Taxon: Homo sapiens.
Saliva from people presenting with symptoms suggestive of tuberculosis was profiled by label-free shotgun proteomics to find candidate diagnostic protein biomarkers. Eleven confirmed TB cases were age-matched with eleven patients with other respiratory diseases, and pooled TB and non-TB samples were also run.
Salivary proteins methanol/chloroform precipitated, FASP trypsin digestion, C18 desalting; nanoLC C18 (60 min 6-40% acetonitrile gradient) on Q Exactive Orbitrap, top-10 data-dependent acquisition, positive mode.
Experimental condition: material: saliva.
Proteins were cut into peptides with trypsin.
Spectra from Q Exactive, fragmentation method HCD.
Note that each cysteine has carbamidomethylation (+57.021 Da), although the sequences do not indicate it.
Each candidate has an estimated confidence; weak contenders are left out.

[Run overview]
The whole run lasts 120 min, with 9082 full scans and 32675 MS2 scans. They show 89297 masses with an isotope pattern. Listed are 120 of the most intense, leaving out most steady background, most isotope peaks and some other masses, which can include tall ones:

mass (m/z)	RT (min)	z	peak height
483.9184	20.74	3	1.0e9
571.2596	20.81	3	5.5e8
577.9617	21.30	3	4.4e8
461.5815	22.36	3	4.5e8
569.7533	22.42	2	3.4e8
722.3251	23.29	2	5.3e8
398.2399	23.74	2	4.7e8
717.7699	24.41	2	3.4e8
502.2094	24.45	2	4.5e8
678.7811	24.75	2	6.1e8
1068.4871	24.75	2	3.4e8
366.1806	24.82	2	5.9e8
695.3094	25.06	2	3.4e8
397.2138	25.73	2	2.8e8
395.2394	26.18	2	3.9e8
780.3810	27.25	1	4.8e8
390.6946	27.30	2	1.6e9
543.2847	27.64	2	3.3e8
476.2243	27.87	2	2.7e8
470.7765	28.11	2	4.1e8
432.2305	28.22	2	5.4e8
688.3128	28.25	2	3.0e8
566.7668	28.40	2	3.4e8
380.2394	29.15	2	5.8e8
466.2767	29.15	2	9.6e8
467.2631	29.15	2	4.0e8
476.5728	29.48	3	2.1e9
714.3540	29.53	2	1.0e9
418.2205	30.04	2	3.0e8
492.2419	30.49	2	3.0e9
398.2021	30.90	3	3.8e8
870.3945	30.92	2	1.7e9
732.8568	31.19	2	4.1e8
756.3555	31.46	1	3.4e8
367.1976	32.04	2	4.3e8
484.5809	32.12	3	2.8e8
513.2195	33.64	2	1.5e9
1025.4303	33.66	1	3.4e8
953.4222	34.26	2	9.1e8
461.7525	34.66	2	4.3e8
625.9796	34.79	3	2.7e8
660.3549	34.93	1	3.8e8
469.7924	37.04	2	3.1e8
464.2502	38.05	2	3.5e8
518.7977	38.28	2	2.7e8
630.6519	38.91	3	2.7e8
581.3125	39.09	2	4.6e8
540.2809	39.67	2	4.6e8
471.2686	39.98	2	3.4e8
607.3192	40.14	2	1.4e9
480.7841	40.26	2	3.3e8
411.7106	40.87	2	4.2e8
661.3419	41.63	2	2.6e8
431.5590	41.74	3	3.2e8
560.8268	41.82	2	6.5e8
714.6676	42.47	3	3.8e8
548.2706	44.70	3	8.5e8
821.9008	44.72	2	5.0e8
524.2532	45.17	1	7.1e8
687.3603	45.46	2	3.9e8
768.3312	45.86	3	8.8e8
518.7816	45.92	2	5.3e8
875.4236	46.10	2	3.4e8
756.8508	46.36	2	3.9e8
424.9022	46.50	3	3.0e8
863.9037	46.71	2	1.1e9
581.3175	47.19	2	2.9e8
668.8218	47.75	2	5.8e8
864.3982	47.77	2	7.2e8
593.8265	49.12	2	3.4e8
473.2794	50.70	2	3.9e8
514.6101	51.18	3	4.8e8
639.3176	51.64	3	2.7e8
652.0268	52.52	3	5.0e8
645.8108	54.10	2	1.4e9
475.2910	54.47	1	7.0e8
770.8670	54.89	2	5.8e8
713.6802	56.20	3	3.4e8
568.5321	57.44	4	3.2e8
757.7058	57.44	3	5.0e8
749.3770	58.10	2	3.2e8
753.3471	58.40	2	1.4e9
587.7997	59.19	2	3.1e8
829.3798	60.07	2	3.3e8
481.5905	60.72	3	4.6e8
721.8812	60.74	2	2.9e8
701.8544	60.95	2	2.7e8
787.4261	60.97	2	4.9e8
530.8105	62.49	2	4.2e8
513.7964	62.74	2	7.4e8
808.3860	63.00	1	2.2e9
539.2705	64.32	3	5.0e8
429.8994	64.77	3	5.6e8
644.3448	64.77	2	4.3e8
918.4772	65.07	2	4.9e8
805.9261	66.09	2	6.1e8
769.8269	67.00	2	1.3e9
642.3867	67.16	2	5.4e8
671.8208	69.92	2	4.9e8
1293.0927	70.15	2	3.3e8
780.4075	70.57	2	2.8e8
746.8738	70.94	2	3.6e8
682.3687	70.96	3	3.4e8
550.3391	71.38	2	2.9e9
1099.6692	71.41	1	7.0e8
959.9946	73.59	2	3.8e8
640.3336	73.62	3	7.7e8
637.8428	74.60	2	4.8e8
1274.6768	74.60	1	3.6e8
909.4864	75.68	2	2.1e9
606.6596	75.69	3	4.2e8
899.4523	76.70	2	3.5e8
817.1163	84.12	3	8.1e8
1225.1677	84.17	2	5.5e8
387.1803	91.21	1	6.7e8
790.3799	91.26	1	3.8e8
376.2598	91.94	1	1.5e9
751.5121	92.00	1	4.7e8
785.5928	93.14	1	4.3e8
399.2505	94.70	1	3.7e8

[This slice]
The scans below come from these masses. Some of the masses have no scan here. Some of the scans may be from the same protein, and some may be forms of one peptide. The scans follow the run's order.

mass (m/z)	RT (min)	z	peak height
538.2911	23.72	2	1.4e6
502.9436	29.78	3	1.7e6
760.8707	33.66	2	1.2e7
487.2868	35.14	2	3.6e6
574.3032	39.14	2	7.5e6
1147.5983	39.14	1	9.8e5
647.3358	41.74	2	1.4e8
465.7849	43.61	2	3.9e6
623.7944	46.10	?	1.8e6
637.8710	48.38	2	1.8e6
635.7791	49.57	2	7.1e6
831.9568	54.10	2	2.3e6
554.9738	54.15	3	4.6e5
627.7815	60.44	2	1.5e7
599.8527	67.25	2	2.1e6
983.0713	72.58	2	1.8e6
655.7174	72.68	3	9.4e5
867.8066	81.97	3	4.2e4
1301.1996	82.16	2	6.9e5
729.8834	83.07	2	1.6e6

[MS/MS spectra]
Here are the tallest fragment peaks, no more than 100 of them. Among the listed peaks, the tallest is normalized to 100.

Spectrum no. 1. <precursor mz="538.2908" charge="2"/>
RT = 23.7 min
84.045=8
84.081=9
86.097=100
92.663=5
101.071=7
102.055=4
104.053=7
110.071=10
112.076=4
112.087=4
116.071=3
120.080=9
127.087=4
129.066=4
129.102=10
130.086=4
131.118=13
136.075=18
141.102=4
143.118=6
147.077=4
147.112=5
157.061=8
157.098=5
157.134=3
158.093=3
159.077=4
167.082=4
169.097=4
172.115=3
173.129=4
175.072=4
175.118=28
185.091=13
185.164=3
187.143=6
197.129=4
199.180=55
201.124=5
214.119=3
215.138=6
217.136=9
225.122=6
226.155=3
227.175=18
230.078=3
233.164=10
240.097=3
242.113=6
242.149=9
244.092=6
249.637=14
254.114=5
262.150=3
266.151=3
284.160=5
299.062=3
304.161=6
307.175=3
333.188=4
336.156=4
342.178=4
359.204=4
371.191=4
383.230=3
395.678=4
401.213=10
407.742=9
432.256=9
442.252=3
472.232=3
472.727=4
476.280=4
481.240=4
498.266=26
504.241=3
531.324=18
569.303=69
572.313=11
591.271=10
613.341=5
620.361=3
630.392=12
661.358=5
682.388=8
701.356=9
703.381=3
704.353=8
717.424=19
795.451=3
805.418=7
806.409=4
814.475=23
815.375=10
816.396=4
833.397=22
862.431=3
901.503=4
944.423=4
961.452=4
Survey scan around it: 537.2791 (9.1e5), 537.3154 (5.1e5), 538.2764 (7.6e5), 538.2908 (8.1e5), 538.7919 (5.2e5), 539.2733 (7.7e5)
Fragment assignments: 112.09 = imm. R-17; 147.08 = a2; 157.06 = b2-18; 158.09 = y1-17; 175.07 = b2; 175.12 = y1; 244.09 = b3-18; 333.19 = y3; 407.74 = y8^2; 432.26 = y4; 442.25 = y9-18^2; 531.32 = y5; 630.39 = y6; 717.42 = y7; 814.48 = y8; 901.50 = y9
Putative IDs:
* SSSPSVVVSAR (0.99)

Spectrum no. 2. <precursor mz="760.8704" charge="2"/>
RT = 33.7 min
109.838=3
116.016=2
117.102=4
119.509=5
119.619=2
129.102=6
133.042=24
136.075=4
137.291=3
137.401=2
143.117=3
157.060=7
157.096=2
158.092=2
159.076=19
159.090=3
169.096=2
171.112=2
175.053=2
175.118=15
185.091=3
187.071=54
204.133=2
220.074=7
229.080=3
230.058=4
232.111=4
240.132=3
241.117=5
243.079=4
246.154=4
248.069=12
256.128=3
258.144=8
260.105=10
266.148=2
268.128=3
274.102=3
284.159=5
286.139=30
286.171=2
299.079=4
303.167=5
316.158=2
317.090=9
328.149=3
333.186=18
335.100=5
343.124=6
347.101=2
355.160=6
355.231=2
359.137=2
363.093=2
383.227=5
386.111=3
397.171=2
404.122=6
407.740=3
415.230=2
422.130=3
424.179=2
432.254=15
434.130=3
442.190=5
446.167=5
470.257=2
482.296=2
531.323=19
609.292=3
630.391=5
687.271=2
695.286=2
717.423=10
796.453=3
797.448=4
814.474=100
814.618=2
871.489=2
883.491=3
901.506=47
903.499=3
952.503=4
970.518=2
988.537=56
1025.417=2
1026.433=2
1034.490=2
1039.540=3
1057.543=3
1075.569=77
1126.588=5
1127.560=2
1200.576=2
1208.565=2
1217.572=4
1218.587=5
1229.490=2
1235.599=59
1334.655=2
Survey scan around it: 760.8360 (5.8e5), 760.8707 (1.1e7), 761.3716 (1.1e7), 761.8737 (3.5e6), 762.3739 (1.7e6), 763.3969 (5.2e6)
Compared with scan 1, the neutral mass is about 445.16 Da heavier. The peaks in common include scan 1's y3, y4, y5, y6, y7, y8, y8^2 and y9.
Fragment assignments: 133.04 = imm. C(cam); 143.12 = internal AV-28; 157.10 = internal SP-28; 158.09 = y1-17; 159.08 = a2; 171.11 = internal AV; 175.12 = y1; 185.09 = internal SP; 187.07 = b2; 220.07 = internal CS-28; 230.06 = internal CS-18; 232.11 = internal VC-28; 246.15 = y2; 248.07 = internal CS; 258.14 = a3; 260.11 = internal VC; 266.15 = internal PSV-18; 268.13 = b3-18; 284.16 = internal PSV; 286.14 = b3; 316.16 = y3-17; 317.09 = internal CSS-18; 333.19 = y3; 335.10 = internal CSS; 383.23 = internal PSVV; 407.74 = y8^2; 415.23 = y4-17; 422.13 = internal CSSS; 432.25 = y4; 446.17 = b4; 482.30 = internal PSVVV; 531.32 = y5; 609.29 = y12-18^2; 630.39 = y6; 717.42 = y7; 797.45 = y8-17; 814.47 = y8; 883.49 = y9-18; 901.51 = y9; 988.54 = y10; 1075.57 = y11; 1235.60 = y12
Putative IDs:
* DAVCSSSPSVVVSAR (0.99)

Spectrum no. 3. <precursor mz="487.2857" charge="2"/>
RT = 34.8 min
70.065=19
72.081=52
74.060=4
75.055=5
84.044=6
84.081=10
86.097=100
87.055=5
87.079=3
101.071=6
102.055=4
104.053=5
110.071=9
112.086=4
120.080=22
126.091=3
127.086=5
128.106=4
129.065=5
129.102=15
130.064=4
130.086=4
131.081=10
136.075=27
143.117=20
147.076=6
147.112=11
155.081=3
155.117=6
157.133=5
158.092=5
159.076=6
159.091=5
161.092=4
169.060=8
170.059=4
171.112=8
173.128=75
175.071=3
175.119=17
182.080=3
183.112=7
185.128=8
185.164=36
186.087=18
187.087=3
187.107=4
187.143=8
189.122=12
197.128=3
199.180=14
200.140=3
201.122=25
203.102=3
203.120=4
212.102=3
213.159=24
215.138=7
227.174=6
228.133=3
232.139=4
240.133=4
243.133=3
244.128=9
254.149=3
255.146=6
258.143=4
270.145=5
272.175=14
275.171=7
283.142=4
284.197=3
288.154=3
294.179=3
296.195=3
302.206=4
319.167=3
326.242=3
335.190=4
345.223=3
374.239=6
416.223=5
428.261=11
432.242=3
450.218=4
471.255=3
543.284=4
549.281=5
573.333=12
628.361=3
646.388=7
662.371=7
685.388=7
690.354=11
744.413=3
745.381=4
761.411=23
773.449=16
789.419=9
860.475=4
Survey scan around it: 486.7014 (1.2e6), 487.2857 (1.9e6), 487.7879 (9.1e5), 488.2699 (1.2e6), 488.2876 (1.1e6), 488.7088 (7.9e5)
Fragment assignments: 72.08 = imm. V; 84.04 = imm. Q-17; 84.08 = imm. K-17; 86.10 = imm. L/I; 101.07 = imm. Q; 129.10 = y1-18; 130.09 = y1-17; 147.11 = y1; 173.13 = a2; 183.11 = b2-18; 200.14 = y2-18; 201.12 = b2; 228.13 = internal VGA; 258.14 = y3-17; 270.15 = b3-18; 275.17 = y3; 288.15 = b3; 374.24 = y4; 573.33 = y6; 773.45 = y8
Putative IDs:
* SLSLAQVGAK (0.80)
* other (0.20)

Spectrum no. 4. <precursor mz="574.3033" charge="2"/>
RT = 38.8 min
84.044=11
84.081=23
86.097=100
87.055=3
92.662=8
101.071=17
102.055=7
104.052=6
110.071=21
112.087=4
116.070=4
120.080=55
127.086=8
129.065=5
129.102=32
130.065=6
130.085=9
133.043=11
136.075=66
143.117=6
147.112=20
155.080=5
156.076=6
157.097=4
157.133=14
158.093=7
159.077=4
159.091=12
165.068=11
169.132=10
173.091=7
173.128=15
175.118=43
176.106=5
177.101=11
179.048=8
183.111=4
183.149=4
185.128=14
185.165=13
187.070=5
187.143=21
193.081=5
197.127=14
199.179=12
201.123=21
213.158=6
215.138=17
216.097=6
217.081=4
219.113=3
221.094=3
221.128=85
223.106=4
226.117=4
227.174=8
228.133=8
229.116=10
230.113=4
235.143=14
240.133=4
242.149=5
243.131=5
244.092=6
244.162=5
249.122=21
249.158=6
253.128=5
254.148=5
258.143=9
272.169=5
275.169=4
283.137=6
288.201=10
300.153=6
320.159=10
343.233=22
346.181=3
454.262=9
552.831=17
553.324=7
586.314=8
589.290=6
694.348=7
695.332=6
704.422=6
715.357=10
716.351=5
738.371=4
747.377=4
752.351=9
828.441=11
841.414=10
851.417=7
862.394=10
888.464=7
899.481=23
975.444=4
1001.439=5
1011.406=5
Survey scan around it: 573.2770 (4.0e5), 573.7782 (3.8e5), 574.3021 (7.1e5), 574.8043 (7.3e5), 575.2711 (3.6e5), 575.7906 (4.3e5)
Fragment assignments: 84.04 = imm. E-18; 84.08 = imm. K-17; 86.10 = imm. L/I; 101.07 = imm. Q; 102.06 = imm. E; 120.08 = imm. F; 129.10 = y1-18; 130.09 = y1-17; 147.11 = y1; 221.13 = a2; 249.12 = b2; 320.16 = b3; 343.23 = y3; 454.26 = y4-17; 586.31 = y5; 715.36 = y6; 828.44 = y7; 899.48 = y8
Putative IDs:
* TFALEDQPVK (0.99)

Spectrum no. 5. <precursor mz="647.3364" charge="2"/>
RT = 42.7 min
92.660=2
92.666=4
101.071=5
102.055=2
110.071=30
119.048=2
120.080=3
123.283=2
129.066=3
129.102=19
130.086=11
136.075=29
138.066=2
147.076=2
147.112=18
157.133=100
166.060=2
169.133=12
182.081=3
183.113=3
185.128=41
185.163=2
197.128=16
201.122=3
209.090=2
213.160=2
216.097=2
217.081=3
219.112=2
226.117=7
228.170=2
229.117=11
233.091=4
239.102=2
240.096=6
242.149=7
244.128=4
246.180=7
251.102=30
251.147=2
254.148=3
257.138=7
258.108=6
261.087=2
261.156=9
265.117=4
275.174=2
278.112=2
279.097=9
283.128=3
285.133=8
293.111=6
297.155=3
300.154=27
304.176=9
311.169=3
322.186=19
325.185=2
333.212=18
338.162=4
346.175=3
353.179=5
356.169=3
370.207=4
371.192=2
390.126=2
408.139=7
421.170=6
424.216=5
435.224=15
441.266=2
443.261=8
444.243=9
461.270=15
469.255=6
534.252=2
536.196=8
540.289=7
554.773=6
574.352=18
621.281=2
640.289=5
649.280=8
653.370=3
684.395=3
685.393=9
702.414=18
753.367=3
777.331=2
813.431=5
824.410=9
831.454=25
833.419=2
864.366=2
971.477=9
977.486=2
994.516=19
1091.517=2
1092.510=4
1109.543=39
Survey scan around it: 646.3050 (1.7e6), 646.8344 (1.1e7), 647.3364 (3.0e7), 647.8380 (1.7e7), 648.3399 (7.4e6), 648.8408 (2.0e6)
Fragment assignments: 101.07 = imm. Q; 102.06 = imm. E; 129.10 = y1-18; 130.09 = y1-17; 136.08 = imm. Y; 147.11 = y1; 157.13 = a2; 185.13 = b2; 201.12 = internal LD-28; 216.10 = internal QS; 228.17 = y2-18; 229.12 = internal LD; 240.10 = internal EQ-18; 242.15 = internal QL; 246.18 = y2; 251.10 = internal DY-28; 258.11 = internal EQ; 265.12 = internal YE-28; 279.10 = internal DY; 293.11 = internal YE; 300.15 = b3; 333.21 = y3; 353.18 = internal EQL-18; 370.21 = internal QLQ; 371.19 = internal EQL; 390.13 = internal DYE-18; 408.14 = internal DYE; 421.17 = internal YEQ; 443.26 = y4-18; 444.24 = y4-17; 461.27 = y4; 534.25 = internal YEQL; 536.20 = internal DYEQ; 574.35 = y5; 684.40 = y6-18; 702.41 = y6; 831.45 = y7; 977.49 = y8-17; 994.52 = y8; 1092.51 = y9-17; 1109.54 = y9
Putative IDs:
* ALDYEQLQSVK (0.99)
Probable co-eluting peptide: ALHFAISEYNK/2 at m/z 646.83, with 261.16 = y2; 322.19 = b3; 424.22 = y3; 469.26 = b4; 540.29 = b5; 640.29 = y5; 653.37 = b6; 824.41 = y7; 971.48 = y8

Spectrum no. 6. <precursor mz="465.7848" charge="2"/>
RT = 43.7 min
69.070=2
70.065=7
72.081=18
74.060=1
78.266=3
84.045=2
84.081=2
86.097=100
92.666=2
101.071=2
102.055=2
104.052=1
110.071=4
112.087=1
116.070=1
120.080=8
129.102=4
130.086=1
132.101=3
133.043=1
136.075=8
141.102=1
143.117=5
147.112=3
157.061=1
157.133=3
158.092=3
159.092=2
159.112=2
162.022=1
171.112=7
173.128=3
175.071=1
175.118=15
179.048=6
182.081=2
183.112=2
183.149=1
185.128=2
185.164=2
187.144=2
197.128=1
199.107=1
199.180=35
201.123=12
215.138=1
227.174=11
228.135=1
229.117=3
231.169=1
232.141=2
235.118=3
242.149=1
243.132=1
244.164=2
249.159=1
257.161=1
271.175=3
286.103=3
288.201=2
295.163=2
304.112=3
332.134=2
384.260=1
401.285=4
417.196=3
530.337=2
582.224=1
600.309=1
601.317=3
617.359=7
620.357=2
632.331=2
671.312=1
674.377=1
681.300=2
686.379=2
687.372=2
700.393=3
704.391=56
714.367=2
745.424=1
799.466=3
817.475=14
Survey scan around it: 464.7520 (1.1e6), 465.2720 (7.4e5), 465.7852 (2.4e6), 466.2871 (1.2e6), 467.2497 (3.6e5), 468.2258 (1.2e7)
Fragment assignments: 84.05 = imm. E-18; 86.10 = imm. L/I; 102.06 = imm. E; 112.09 = imm. R-17; 157.06 = internal SS-18; 158.09 = y1-17; 173.13 = internal LS-28; 175.07 = internal SS; 175.12 = y1; 183.11 = internal LS-18; 199.18 = a2; 201.12 = internal LS; 215.14 = internal EL-28; 227.17 = b2; 243.13 = internal EL; 271.18 = y2-17; 286.10 = internal SSE-18; 288.20 = y2; 304.11 = internal SSE; 384.26 = y3-17; 401.29 = y3; 417.20 = internal LSSE; 617.36 = y5; 686.38 = y6-18; 704.39 = y6; 799.47 = y7-18; 817.48 = y7
Putative IDs:
* ILSSELLR (0.99)

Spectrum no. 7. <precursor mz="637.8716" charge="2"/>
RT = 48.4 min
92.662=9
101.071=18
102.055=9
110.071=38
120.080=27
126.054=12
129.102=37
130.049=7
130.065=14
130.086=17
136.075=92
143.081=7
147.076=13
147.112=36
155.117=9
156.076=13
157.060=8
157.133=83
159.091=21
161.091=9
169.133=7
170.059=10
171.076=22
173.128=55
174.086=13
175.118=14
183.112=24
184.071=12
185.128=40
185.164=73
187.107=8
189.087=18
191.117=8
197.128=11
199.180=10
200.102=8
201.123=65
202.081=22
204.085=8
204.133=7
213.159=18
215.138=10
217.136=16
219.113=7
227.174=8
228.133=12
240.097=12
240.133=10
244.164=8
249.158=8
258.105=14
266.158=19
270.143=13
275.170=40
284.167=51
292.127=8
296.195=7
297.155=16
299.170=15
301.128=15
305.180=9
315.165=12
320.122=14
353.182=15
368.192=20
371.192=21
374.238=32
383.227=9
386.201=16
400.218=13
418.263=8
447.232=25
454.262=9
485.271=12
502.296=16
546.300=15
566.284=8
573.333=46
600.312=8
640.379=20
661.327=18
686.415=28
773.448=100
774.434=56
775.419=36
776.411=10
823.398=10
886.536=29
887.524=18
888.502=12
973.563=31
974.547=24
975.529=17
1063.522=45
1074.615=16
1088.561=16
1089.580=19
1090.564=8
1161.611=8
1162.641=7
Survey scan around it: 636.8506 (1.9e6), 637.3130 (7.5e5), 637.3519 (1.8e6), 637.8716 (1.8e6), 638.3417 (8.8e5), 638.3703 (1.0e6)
Fragment assignments: 101.07 = imm. Q; 129.10 = y1-18; 130.09 = y1-17; 147.11 = y1; 173.13 = a2; 183.11 = b2-18; 201.12 = b2; 228.13 = internal VGA; 275.17 = y3; 299.17 = internal AQV; 371.19 = b4-18; 374.24 = y4; 400.22 = internal SLAQ; 485.27 = y5-17; 573.33 = y6; 686.42 = y7; 886.54 = y9; 973.56 = y10; 1074.62 = y11
Putative IDs:
* LSTSLSLAQVGAK (0.99)

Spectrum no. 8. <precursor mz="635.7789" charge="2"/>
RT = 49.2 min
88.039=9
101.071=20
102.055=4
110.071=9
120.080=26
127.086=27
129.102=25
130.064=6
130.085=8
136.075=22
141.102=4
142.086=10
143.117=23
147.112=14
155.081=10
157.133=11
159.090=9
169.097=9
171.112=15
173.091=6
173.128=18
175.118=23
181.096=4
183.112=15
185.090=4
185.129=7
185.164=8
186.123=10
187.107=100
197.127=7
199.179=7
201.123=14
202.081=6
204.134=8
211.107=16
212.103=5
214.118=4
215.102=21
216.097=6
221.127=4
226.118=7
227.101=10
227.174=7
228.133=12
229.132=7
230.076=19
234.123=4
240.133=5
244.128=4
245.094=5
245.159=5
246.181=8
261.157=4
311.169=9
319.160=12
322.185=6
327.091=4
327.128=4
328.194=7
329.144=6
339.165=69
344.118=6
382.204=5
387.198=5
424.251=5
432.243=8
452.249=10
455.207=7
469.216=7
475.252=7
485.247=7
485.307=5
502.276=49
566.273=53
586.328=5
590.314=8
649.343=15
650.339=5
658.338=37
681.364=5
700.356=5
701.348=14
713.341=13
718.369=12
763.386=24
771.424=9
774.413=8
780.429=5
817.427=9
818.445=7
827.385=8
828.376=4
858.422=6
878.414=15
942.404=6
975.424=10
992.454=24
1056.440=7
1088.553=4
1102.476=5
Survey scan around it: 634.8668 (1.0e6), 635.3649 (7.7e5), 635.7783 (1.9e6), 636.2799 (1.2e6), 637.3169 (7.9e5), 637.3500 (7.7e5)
Fragment assignments: 88.04 = a1; 120.08 = imm. F; 175.12 = y1; 187.11 = a2; 215.10 = b2; 322.19 = y2; 329.14 = b3; 344.12 = internal NDN; 469.22 = y3; 502.28 = y4-64; 566.27 = y4; 649.34 = y5-64; 713.34 = y5; 763.39 = y6-64; 827.39 = y6; 878.41 = y7-64; 942.40 = y7; 992.45 = y8-64; 1056.44 = y8
Putative IDs:
* DVNDNFPM(ox)FR (0.99)

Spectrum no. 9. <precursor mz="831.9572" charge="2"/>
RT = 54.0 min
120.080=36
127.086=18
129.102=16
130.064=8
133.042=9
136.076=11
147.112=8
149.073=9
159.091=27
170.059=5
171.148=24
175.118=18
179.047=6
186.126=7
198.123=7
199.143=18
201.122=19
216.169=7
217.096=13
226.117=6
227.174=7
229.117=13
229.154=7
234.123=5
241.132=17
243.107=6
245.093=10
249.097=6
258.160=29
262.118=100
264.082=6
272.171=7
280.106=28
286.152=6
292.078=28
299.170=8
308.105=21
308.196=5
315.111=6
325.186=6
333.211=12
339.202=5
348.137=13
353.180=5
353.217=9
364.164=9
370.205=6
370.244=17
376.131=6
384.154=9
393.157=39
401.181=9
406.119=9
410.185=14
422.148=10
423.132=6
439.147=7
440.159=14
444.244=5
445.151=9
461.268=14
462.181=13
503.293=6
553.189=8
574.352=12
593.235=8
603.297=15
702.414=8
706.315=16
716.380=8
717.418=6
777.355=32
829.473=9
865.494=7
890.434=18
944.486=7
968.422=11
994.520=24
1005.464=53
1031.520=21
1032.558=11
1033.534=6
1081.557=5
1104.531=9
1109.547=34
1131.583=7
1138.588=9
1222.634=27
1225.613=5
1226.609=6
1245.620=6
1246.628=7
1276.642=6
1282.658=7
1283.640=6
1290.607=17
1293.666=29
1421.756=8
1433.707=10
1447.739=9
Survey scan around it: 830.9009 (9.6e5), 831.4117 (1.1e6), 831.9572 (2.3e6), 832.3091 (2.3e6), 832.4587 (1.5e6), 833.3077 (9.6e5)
Compared with scan 5, this peptide measures about 369.24 Da heavier. Recurring here: scan 5's y1, y3, y4, y5, y6, y8 and y9.
Fragment assignments: 129.10 = y1-18; 136.08 = imm. Y; 147.11 = y1; 171.15 = a2; 199.14 = b2; 229.15 = y2-17; 333.21 = y3; 353.22 = b3-17; 370.21 = internal QLQ; 370.24 = b3; 444.24 = y4-17; 461.27 = y4; 574.35 = y5; 603.30 = y10-17^2; 702.41 = y6; 944.49 = b8-17; 994.52 = y8; 1109.55 = y9; 1222.63 = y10; 1276.64 = y11-17; 1293.67 = y11; 1447.74 = y12-17
Putative IDs:
* VVK(carb)ALDYEQLQSVK (0.90)

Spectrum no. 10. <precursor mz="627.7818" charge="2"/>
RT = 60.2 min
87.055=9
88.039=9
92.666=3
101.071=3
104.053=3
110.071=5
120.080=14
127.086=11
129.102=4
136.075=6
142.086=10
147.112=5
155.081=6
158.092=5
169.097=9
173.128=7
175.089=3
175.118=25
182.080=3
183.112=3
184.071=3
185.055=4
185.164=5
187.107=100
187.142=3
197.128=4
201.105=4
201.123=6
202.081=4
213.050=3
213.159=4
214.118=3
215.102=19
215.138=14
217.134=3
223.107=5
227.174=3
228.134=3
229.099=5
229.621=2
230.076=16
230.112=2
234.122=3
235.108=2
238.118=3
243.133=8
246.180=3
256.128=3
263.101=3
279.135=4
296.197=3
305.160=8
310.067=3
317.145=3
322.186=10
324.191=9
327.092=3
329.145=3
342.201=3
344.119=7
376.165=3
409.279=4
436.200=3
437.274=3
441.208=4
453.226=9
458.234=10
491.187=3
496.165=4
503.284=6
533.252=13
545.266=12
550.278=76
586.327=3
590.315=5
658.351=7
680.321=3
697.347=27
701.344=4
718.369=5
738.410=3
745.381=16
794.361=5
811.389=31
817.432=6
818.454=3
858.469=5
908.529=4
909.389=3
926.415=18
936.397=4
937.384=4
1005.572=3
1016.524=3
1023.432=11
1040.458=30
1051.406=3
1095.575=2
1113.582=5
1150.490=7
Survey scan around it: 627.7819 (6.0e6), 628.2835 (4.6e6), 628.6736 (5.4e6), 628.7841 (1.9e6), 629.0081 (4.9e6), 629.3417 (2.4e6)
Relative to scan 8, the neutral mass is about 15.99 Da lighter. Recurring here: that scan's b2, b3, y1 and y2. Moved by the same mass: scan 8's y3 to 453.23, y4 to 550.28, y5 to 697.35, y6 to 811.39, y7 to 926.42.
Fragment assignments: 87.06 = imm. N; 88.04 = a1; 104.05 = imm. M; 120.08 = imm. F; 158.09 = y1-17; 175.12 = y1; 187.11 = a2; 201.11 = internal PM-28; 202.08 = internal ND-28; 214.12 = internal VN; 215.10 = b2; 229.10 = internal PM; 230.08 = internal ND; 305.16 = y2-17; 322.19 = y2; 329.15 = b3; 344.12 = internal NDN; 376.17 = internal FPM; 436.20 = y3-17; 453.23 = y3; 491.19 = internal NDNF; 533.25 = y4-17; 550.28 = y4; 680.32 = y5-17; 697.35 = y5; 794.36 = y6-17; 811.39 = y6; 909.39 = y7-17; 926.42 = y7; 1023.43 = y8-17; 1040.46 = y8
Putative IDs:
* DVNDNFPMFR (0.99)

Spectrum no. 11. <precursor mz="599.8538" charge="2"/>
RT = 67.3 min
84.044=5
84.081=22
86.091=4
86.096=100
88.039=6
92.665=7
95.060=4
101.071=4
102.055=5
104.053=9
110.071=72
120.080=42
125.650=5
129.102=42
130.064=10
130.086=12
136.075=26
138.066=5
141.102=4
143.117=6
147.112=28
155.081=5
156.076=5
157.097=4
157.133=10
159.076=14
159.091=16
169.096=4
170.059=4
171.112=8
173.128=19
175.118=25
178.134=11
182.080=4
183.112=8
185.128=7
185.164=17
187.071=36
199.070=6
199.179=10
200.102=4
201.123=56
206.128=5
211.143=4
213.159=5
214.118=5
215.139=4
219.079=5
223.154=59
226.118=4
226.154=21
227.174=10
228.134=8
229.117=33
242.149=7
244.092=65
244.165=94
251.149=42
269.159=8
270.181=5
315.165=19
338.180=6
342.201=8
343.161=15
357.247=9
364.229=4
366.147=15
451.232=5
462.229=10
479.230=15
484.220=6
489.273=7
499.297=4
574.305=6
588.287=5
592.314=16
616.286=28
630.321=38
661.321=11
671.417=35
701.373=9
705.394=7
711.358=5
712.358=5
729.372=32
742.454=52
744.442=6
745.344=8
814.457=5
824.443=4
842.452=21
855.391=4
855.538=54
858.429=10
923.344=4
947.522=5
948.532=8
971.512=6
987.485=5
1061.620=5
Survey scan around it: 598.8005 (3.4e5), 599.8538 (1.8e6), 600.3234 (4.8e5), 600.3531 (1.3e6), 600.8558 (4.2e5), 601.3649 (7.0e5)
Fragment assignments: 84.08 = imm. K-17; 86.10 = imm. L/I; 104.05 = imm. M; 110.07 = imm. H; 120.08 = imm. F; 129.10 = y1-18; 130.09 = y1-17; 147.11 = y1; 223.15 = a2; 226.15 = y2-18; 244.17 = y2; 251.15 = b2; 338.18 = b3; 357.25 = y3; 366.15 = internal SMF; 479.23 = internal LSMF; 616.29 = b5; 701.37 = a6; 711.36 = b6-18; 729.37 = b6; 814.46 = a7; 824.44 = b7-18; 842.45 = b7
Putative IDs:
* HLSMFILLPK (0.99)
Probable co-eluting peptide: DAGVIAGLNVLR/2 at m/z 599.35, with 175.12 = y1; 187.07 = b2; 244.09 = b3; 343.16 = b4; 671.42 = y6; 742.45 = y7; 855.54 = y8

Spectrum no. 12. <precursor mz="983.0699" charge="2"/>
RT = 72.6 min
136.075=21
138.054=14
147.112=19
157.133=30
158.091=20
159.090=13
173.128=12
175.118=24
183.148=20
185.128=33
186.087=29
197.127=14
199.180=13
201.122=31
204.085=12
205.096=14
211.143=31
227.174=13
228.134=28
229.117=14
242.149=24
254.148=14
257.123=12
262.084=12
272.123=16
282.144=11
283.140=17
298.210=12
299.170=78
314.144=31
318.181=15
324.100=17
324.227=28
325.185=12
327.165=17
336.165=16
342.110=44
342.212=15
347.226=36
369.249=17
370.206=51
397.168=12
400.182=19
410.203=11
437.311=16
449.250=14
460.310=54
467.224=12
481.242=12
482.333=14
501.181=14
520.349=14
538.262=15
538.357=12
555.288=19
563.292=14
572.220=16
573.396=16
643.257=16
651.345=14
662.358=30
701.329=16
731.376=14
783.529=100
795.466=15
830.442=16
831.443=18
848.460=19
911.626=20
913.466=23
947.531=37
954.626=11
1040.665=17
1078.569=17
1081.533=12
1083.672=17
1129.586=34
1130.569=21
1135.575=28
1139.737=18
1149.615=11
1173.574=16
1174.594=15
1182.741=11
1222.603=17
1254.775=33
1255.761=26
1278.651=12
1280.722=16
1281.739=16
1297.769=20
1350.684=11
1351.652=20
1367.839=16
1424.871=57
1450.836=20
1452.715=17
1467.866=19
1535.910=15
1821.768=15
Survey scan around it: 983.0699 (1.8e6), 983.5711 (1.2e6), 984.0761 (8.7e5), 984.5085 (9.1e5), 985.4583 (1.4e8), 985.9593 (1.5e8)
Fragment assignments: 147.11 = y1; 157.13 = a2; 185.13 = b2; 257.12 = internal AQG; 282.14 = b3-17; 299.17 = b3; 314.14 = internal NAQ; 324.23 = internal PLI; 342.21 = a4; 347.23 = y3; 370.21 = b4; 437.31 = internal PLIL; 460.31 = y4; 481.24 = b5-17; 538.26 = b6-17; 538.36 = internal PLILT; 555.29 = b6; 573.40 = y5; 651.35 = b7-17; 783.53 = y7; 954.63 = y8; 1083.67 = y9; 1182.74 = y10; 1297.77 = y11; 1450.84 = y13-17; 1467.87 = y13
Putative IDs:
* ALNAQGLDVEK(carb)PLILTVK (0.90)

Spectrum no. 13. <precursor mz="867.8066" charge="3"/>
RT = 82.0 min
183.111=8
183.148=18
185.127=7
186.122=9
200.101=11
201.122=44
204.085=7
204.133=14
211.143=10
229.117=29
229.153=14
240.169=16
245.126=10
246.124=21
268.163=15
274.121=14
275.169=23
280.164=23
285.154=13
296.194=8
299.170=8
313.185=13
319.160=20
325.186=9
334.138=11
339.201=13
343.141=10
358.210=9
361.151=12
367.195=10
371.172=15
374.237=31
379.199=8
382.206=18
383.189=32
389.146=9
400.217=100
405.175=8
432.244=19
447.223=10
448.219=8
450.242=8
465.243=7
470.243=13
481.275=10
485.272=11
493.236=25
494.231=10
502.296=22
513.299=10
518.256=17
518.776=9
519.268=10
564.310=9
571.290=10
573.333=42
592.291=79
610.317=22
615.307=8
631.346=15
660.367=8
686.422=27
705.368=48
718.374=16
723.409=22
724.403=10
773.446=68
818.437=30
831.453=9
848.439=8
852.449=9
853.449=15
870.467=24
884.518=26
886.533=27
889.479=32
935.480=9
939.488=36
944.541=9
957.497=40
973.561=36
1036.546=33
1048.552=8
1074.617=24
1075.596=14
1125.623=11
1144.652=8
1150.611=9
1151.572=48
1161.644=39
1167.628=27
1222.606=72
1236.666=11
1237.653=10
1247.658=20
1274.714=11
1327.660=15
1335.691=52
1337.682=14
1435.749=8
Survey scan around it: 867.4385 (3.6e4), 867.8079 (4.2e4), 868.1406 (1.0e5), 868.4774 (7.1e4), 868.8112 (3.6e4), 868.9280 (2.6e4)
Compared with scan 7, this peptide measures about 1326.67 Da heavier. Shared peaks include that scan's y3, y4, y6, y7, y9, y10 and y11.
Fragment assignments: 201.12 = y2-17; 268.16 = internal PLG; 275.17 = y3; 285.15 = internal LGN; 299.17 = internal AQV; 313.19 = internal LAQ; 343.14 = internal CLS-18; 361.15 = internal CLS; 371.17 = internal PIC; 374.24 = y4; 379.20 = b4-18; 382.21 = internal PLGN; 400.22 = internal SLAQ; 481.28 = internal PLGNV; 485.27 = y5-17; 493.24 = b5-18; 502.30 = y5; 571.29 = internal PICLS; 573.33 = y6; 610.32 = b6; 686.42 = y7; 723.41 = b7; 773.45 = y8; 852.45 = b8-18; 853.45 = b8-17; 870.47 = b8; 886.53 = y9; 939.49 = b9-18; 957.50 = b9; 973.56 = y10; 1036.55 = b10-18; 1074.62 = y11; 1150.61 = b11-17; 1161.64 = y12; 1167.63 = b11; 1236.67 = y24^2; 1274.71 = y13; 1327.66 = b12
Putative IDs:
* EPLGNVLFSPICLSTSLSLAQVGAK (0.98)

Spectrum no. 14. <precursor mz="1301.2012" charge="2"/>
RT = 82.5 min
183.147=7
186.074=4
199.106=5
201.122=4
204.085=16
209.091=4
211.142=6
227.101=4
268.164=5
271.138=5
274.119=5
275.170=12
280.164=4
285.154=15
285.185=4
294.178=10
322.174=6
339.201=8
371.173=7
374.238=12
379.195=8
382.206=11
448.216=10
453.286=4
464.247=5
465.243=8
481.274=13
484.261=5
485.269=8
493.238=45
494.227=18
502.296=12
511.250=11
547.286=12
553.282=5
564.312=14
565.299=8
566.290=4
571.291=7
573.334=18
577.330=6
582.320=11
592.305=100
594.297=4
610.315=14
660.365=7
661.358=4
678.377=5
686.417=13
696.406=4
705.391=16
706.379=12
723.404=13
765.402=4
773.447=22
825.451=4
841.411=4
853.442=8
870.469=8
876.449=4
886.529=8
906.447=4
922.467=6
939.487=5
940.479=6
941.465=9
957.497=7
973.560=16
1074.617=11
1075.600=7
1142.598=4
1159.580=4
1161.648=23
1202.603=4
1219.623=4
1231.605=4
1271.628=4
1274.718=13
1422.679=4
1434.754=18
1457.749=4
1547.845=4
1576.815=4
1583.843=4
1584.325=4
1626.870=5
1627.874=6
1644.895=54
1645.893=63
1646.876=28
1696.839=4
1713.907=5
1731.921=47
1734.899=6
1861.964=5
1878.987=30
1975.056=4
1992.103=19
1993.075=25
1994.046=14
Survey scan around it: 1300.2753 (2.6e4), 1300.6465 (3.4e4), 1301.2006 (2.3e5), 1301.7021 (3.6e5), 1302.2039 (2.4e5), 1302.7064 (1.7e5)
The same neutral mass as scan 13, at another charge and at about the same time. The peaks in common include that scan's y6, y7, y8, y9, y10, y11, y12 and y13.
Fragment assignments: 183.15 = internal PL-28; 199.11 = a2; 201.12 = y2-17; 209.09 = b2-18; 211.14 = internal PL; 227.10 = b2; 268.16 = internal PLG; 271.14 = internal GNV; 274.12 = internal IC; 275.17 = y3; 285.15 = internal LGN; 322.17 = b3-18; 371.17 = internal PIC; 374.24 = y4; 379.20 = b4-18; 382.21 = internal PLGN; 481.27 = internal PLGNV; 484.26 = internal PICL; 485.27 = y5-17; 493.24 = b5-18; 494.23 = b5-17; 502.30 = y5; 511.25 = b5; 571.29 = internal PICLS; 573.33 = y6; 582.32 = a6; 592.31 = b6-18; 610.32 = b6; 686.42 = y7; 705.39 = b7-18; 706.38 = b7-17; 723.40 = b7; 773.45 = y8; 853.44 = b8-17; 870.47 = b8; 886.53 = y9; 939.49 = b9-18; 940.48 = b9-17; 957.50 = b9; 973.56 = y10; 1074.62 = y11; 1161.65 = y12; 1274.72 = y13; 1434.75 = y14; 1547.85 = y15; 1626.87 = y16-18; 1627.87 = y16-17; 1644.90 = y16; 1645.89 = y16 isotope; 1713.91 = y17-18; 1731.92 = y17; 1861.96 = y18-17; 1878.99 = y18; 1975.06 = y19-17; 1992.10 = y19
Putative IDs:
* EPLGNVLFSPICLSTSLSLAQVGAK (0.99)

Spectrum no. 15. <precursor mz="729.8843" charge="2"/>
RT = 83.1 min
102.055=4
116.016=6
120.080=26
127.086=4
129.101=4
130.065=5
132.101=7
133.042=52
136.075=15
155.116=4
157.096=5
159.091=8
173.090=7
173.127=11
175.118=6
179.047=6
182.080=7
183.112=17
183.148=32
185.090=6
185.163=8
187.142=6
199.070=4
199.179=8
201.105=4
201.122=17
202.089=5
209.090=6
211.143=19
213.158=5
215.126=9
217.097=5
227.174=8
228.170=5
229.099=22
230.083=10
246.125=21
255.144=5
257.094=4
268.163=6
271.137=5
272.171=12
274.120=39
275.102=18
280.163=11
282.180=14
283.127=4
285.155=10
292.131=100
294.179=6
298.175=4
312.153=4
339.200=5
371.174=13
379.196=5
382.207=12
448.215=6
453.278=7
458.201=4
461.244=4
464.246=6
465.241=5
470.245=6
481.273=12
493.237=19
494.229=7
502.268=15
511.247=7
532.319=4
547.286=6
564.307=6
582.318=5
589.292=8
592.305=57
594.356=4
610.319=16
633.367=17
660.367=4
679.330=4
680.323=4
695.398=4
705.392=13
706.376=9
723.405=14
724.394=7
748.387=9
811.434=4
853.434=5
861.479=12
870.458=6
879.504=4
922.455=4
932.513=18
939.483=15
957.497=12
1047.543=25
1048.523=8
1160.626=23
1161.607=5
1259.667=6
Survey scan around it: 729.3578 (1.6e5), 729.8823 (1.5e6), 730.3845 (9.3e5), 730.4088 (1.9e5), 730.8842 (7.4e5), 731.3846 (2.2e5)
Relative to scan 14, this peptide measures about 1142.63 Da lighter. The peaks in common include scan 14's b5, b6, b7, b8 and b9. Shifted by that mass: that scan's y16 to 502.27 (y4 here), y17 to 589.29 (y5 here).
Fragment assignments: 102.06 = a1; 120.08 = imm. F; 132.10 = y1; 133.04 = imm. C(cam); 209.09 = b2-18; 268.16 = internal PLG; 271.14 = internal GNV; 274.12 = y2-18; 280.16 = internal SPI-18; 285.16 = internal LGN; 292.13 = y2; 298.18 = internal SPI; 371.17 = internal PIC; 379.20 = b4-18; 382.21 = internal PLGN; 458.20 = internal SPIC; 481.27 = internal PLGNV; 493.24 = b5-18; 494.23 = b5-17; 502.27 = y4; 511.25 = b5; 582.32 = a6; 589.29 = y5; 592.31 = b6-18; 594.36 = internal PLGNVL; 610.32 = b6; 705.39 = b7-18; 706.38 = b7-17; 723.41 = b7; 853.43 = b8-17; 870.46 = b8; 939.48 = b9-18; 957.50 = b9
Putative IDs:
* EPLGNVLFSPICL (0.99)

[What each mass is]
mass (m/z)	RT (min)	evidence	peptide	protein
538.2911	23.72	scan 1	SSSPSVVVSAR	DSG3
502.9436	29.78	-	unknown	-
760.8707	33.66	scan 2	DAVCSSSPSVVVSAR	DSG3
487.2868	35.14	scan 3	SLSLAQVGAK (uncertain)	SERPINB5, if the peptide is right
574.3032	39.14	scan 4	TFALEDQPVK	DSG3
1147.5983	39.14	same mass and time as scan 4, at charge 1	TFALEDQPVK	DSG3
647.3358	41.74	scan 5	ALDYEQLQSVK	DSG3
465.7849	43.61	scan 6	ILSSELLR	DSG3
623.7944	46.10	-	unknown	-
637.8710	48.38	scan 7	LSTSLSLAQVGAK	SERPINB5
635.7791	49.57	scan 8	DVNDNFPM(ox)FR	DSG3
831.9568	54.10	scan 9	VVK(carb)ALDYEQLQSVK	DSG3
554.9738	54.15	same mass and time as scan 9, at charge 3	VVK(carb)ALDYEQLQSVK	DSG3
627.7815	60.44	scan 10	DVNDNFPMFR	DSG3
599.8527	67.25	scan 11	HLSMFILLPK	SERPINB5
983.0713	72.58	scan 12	ALNAQGLDVEK(carb)PLILTVK	DSG3
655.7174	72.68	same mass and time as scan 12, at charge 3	ALNAQGLDVEK(carb)PLILTVK	DSG3
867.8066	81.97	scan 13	EPLGNVLFSPICLSTSLSLAQVGAK	SERPINB5
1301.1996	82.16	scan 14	EPLGNVLFSPICLSTSLSLAQVGAK	SERPINB5
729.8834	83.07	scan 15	EPLGNVLFSPICL	SERPINB5

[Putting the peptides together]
- Scans 1, 2, 4, 5, 6, 8, 9, 10 and 12: 8 peptides of Desmoglein-3 (DSG3, P32926). These scans cover residues 129-146, 259-268, 280-287, 331-344, 500-514 and 525-534 of its 999 residues.
- Scans 7, 11, 13, 14 and 15: 4 peptides of Serpin B5 (SERPINB5, P36952). These scans cover residues 23-47 and 225-234 of its 375 residues. Scan 3 may belong here too.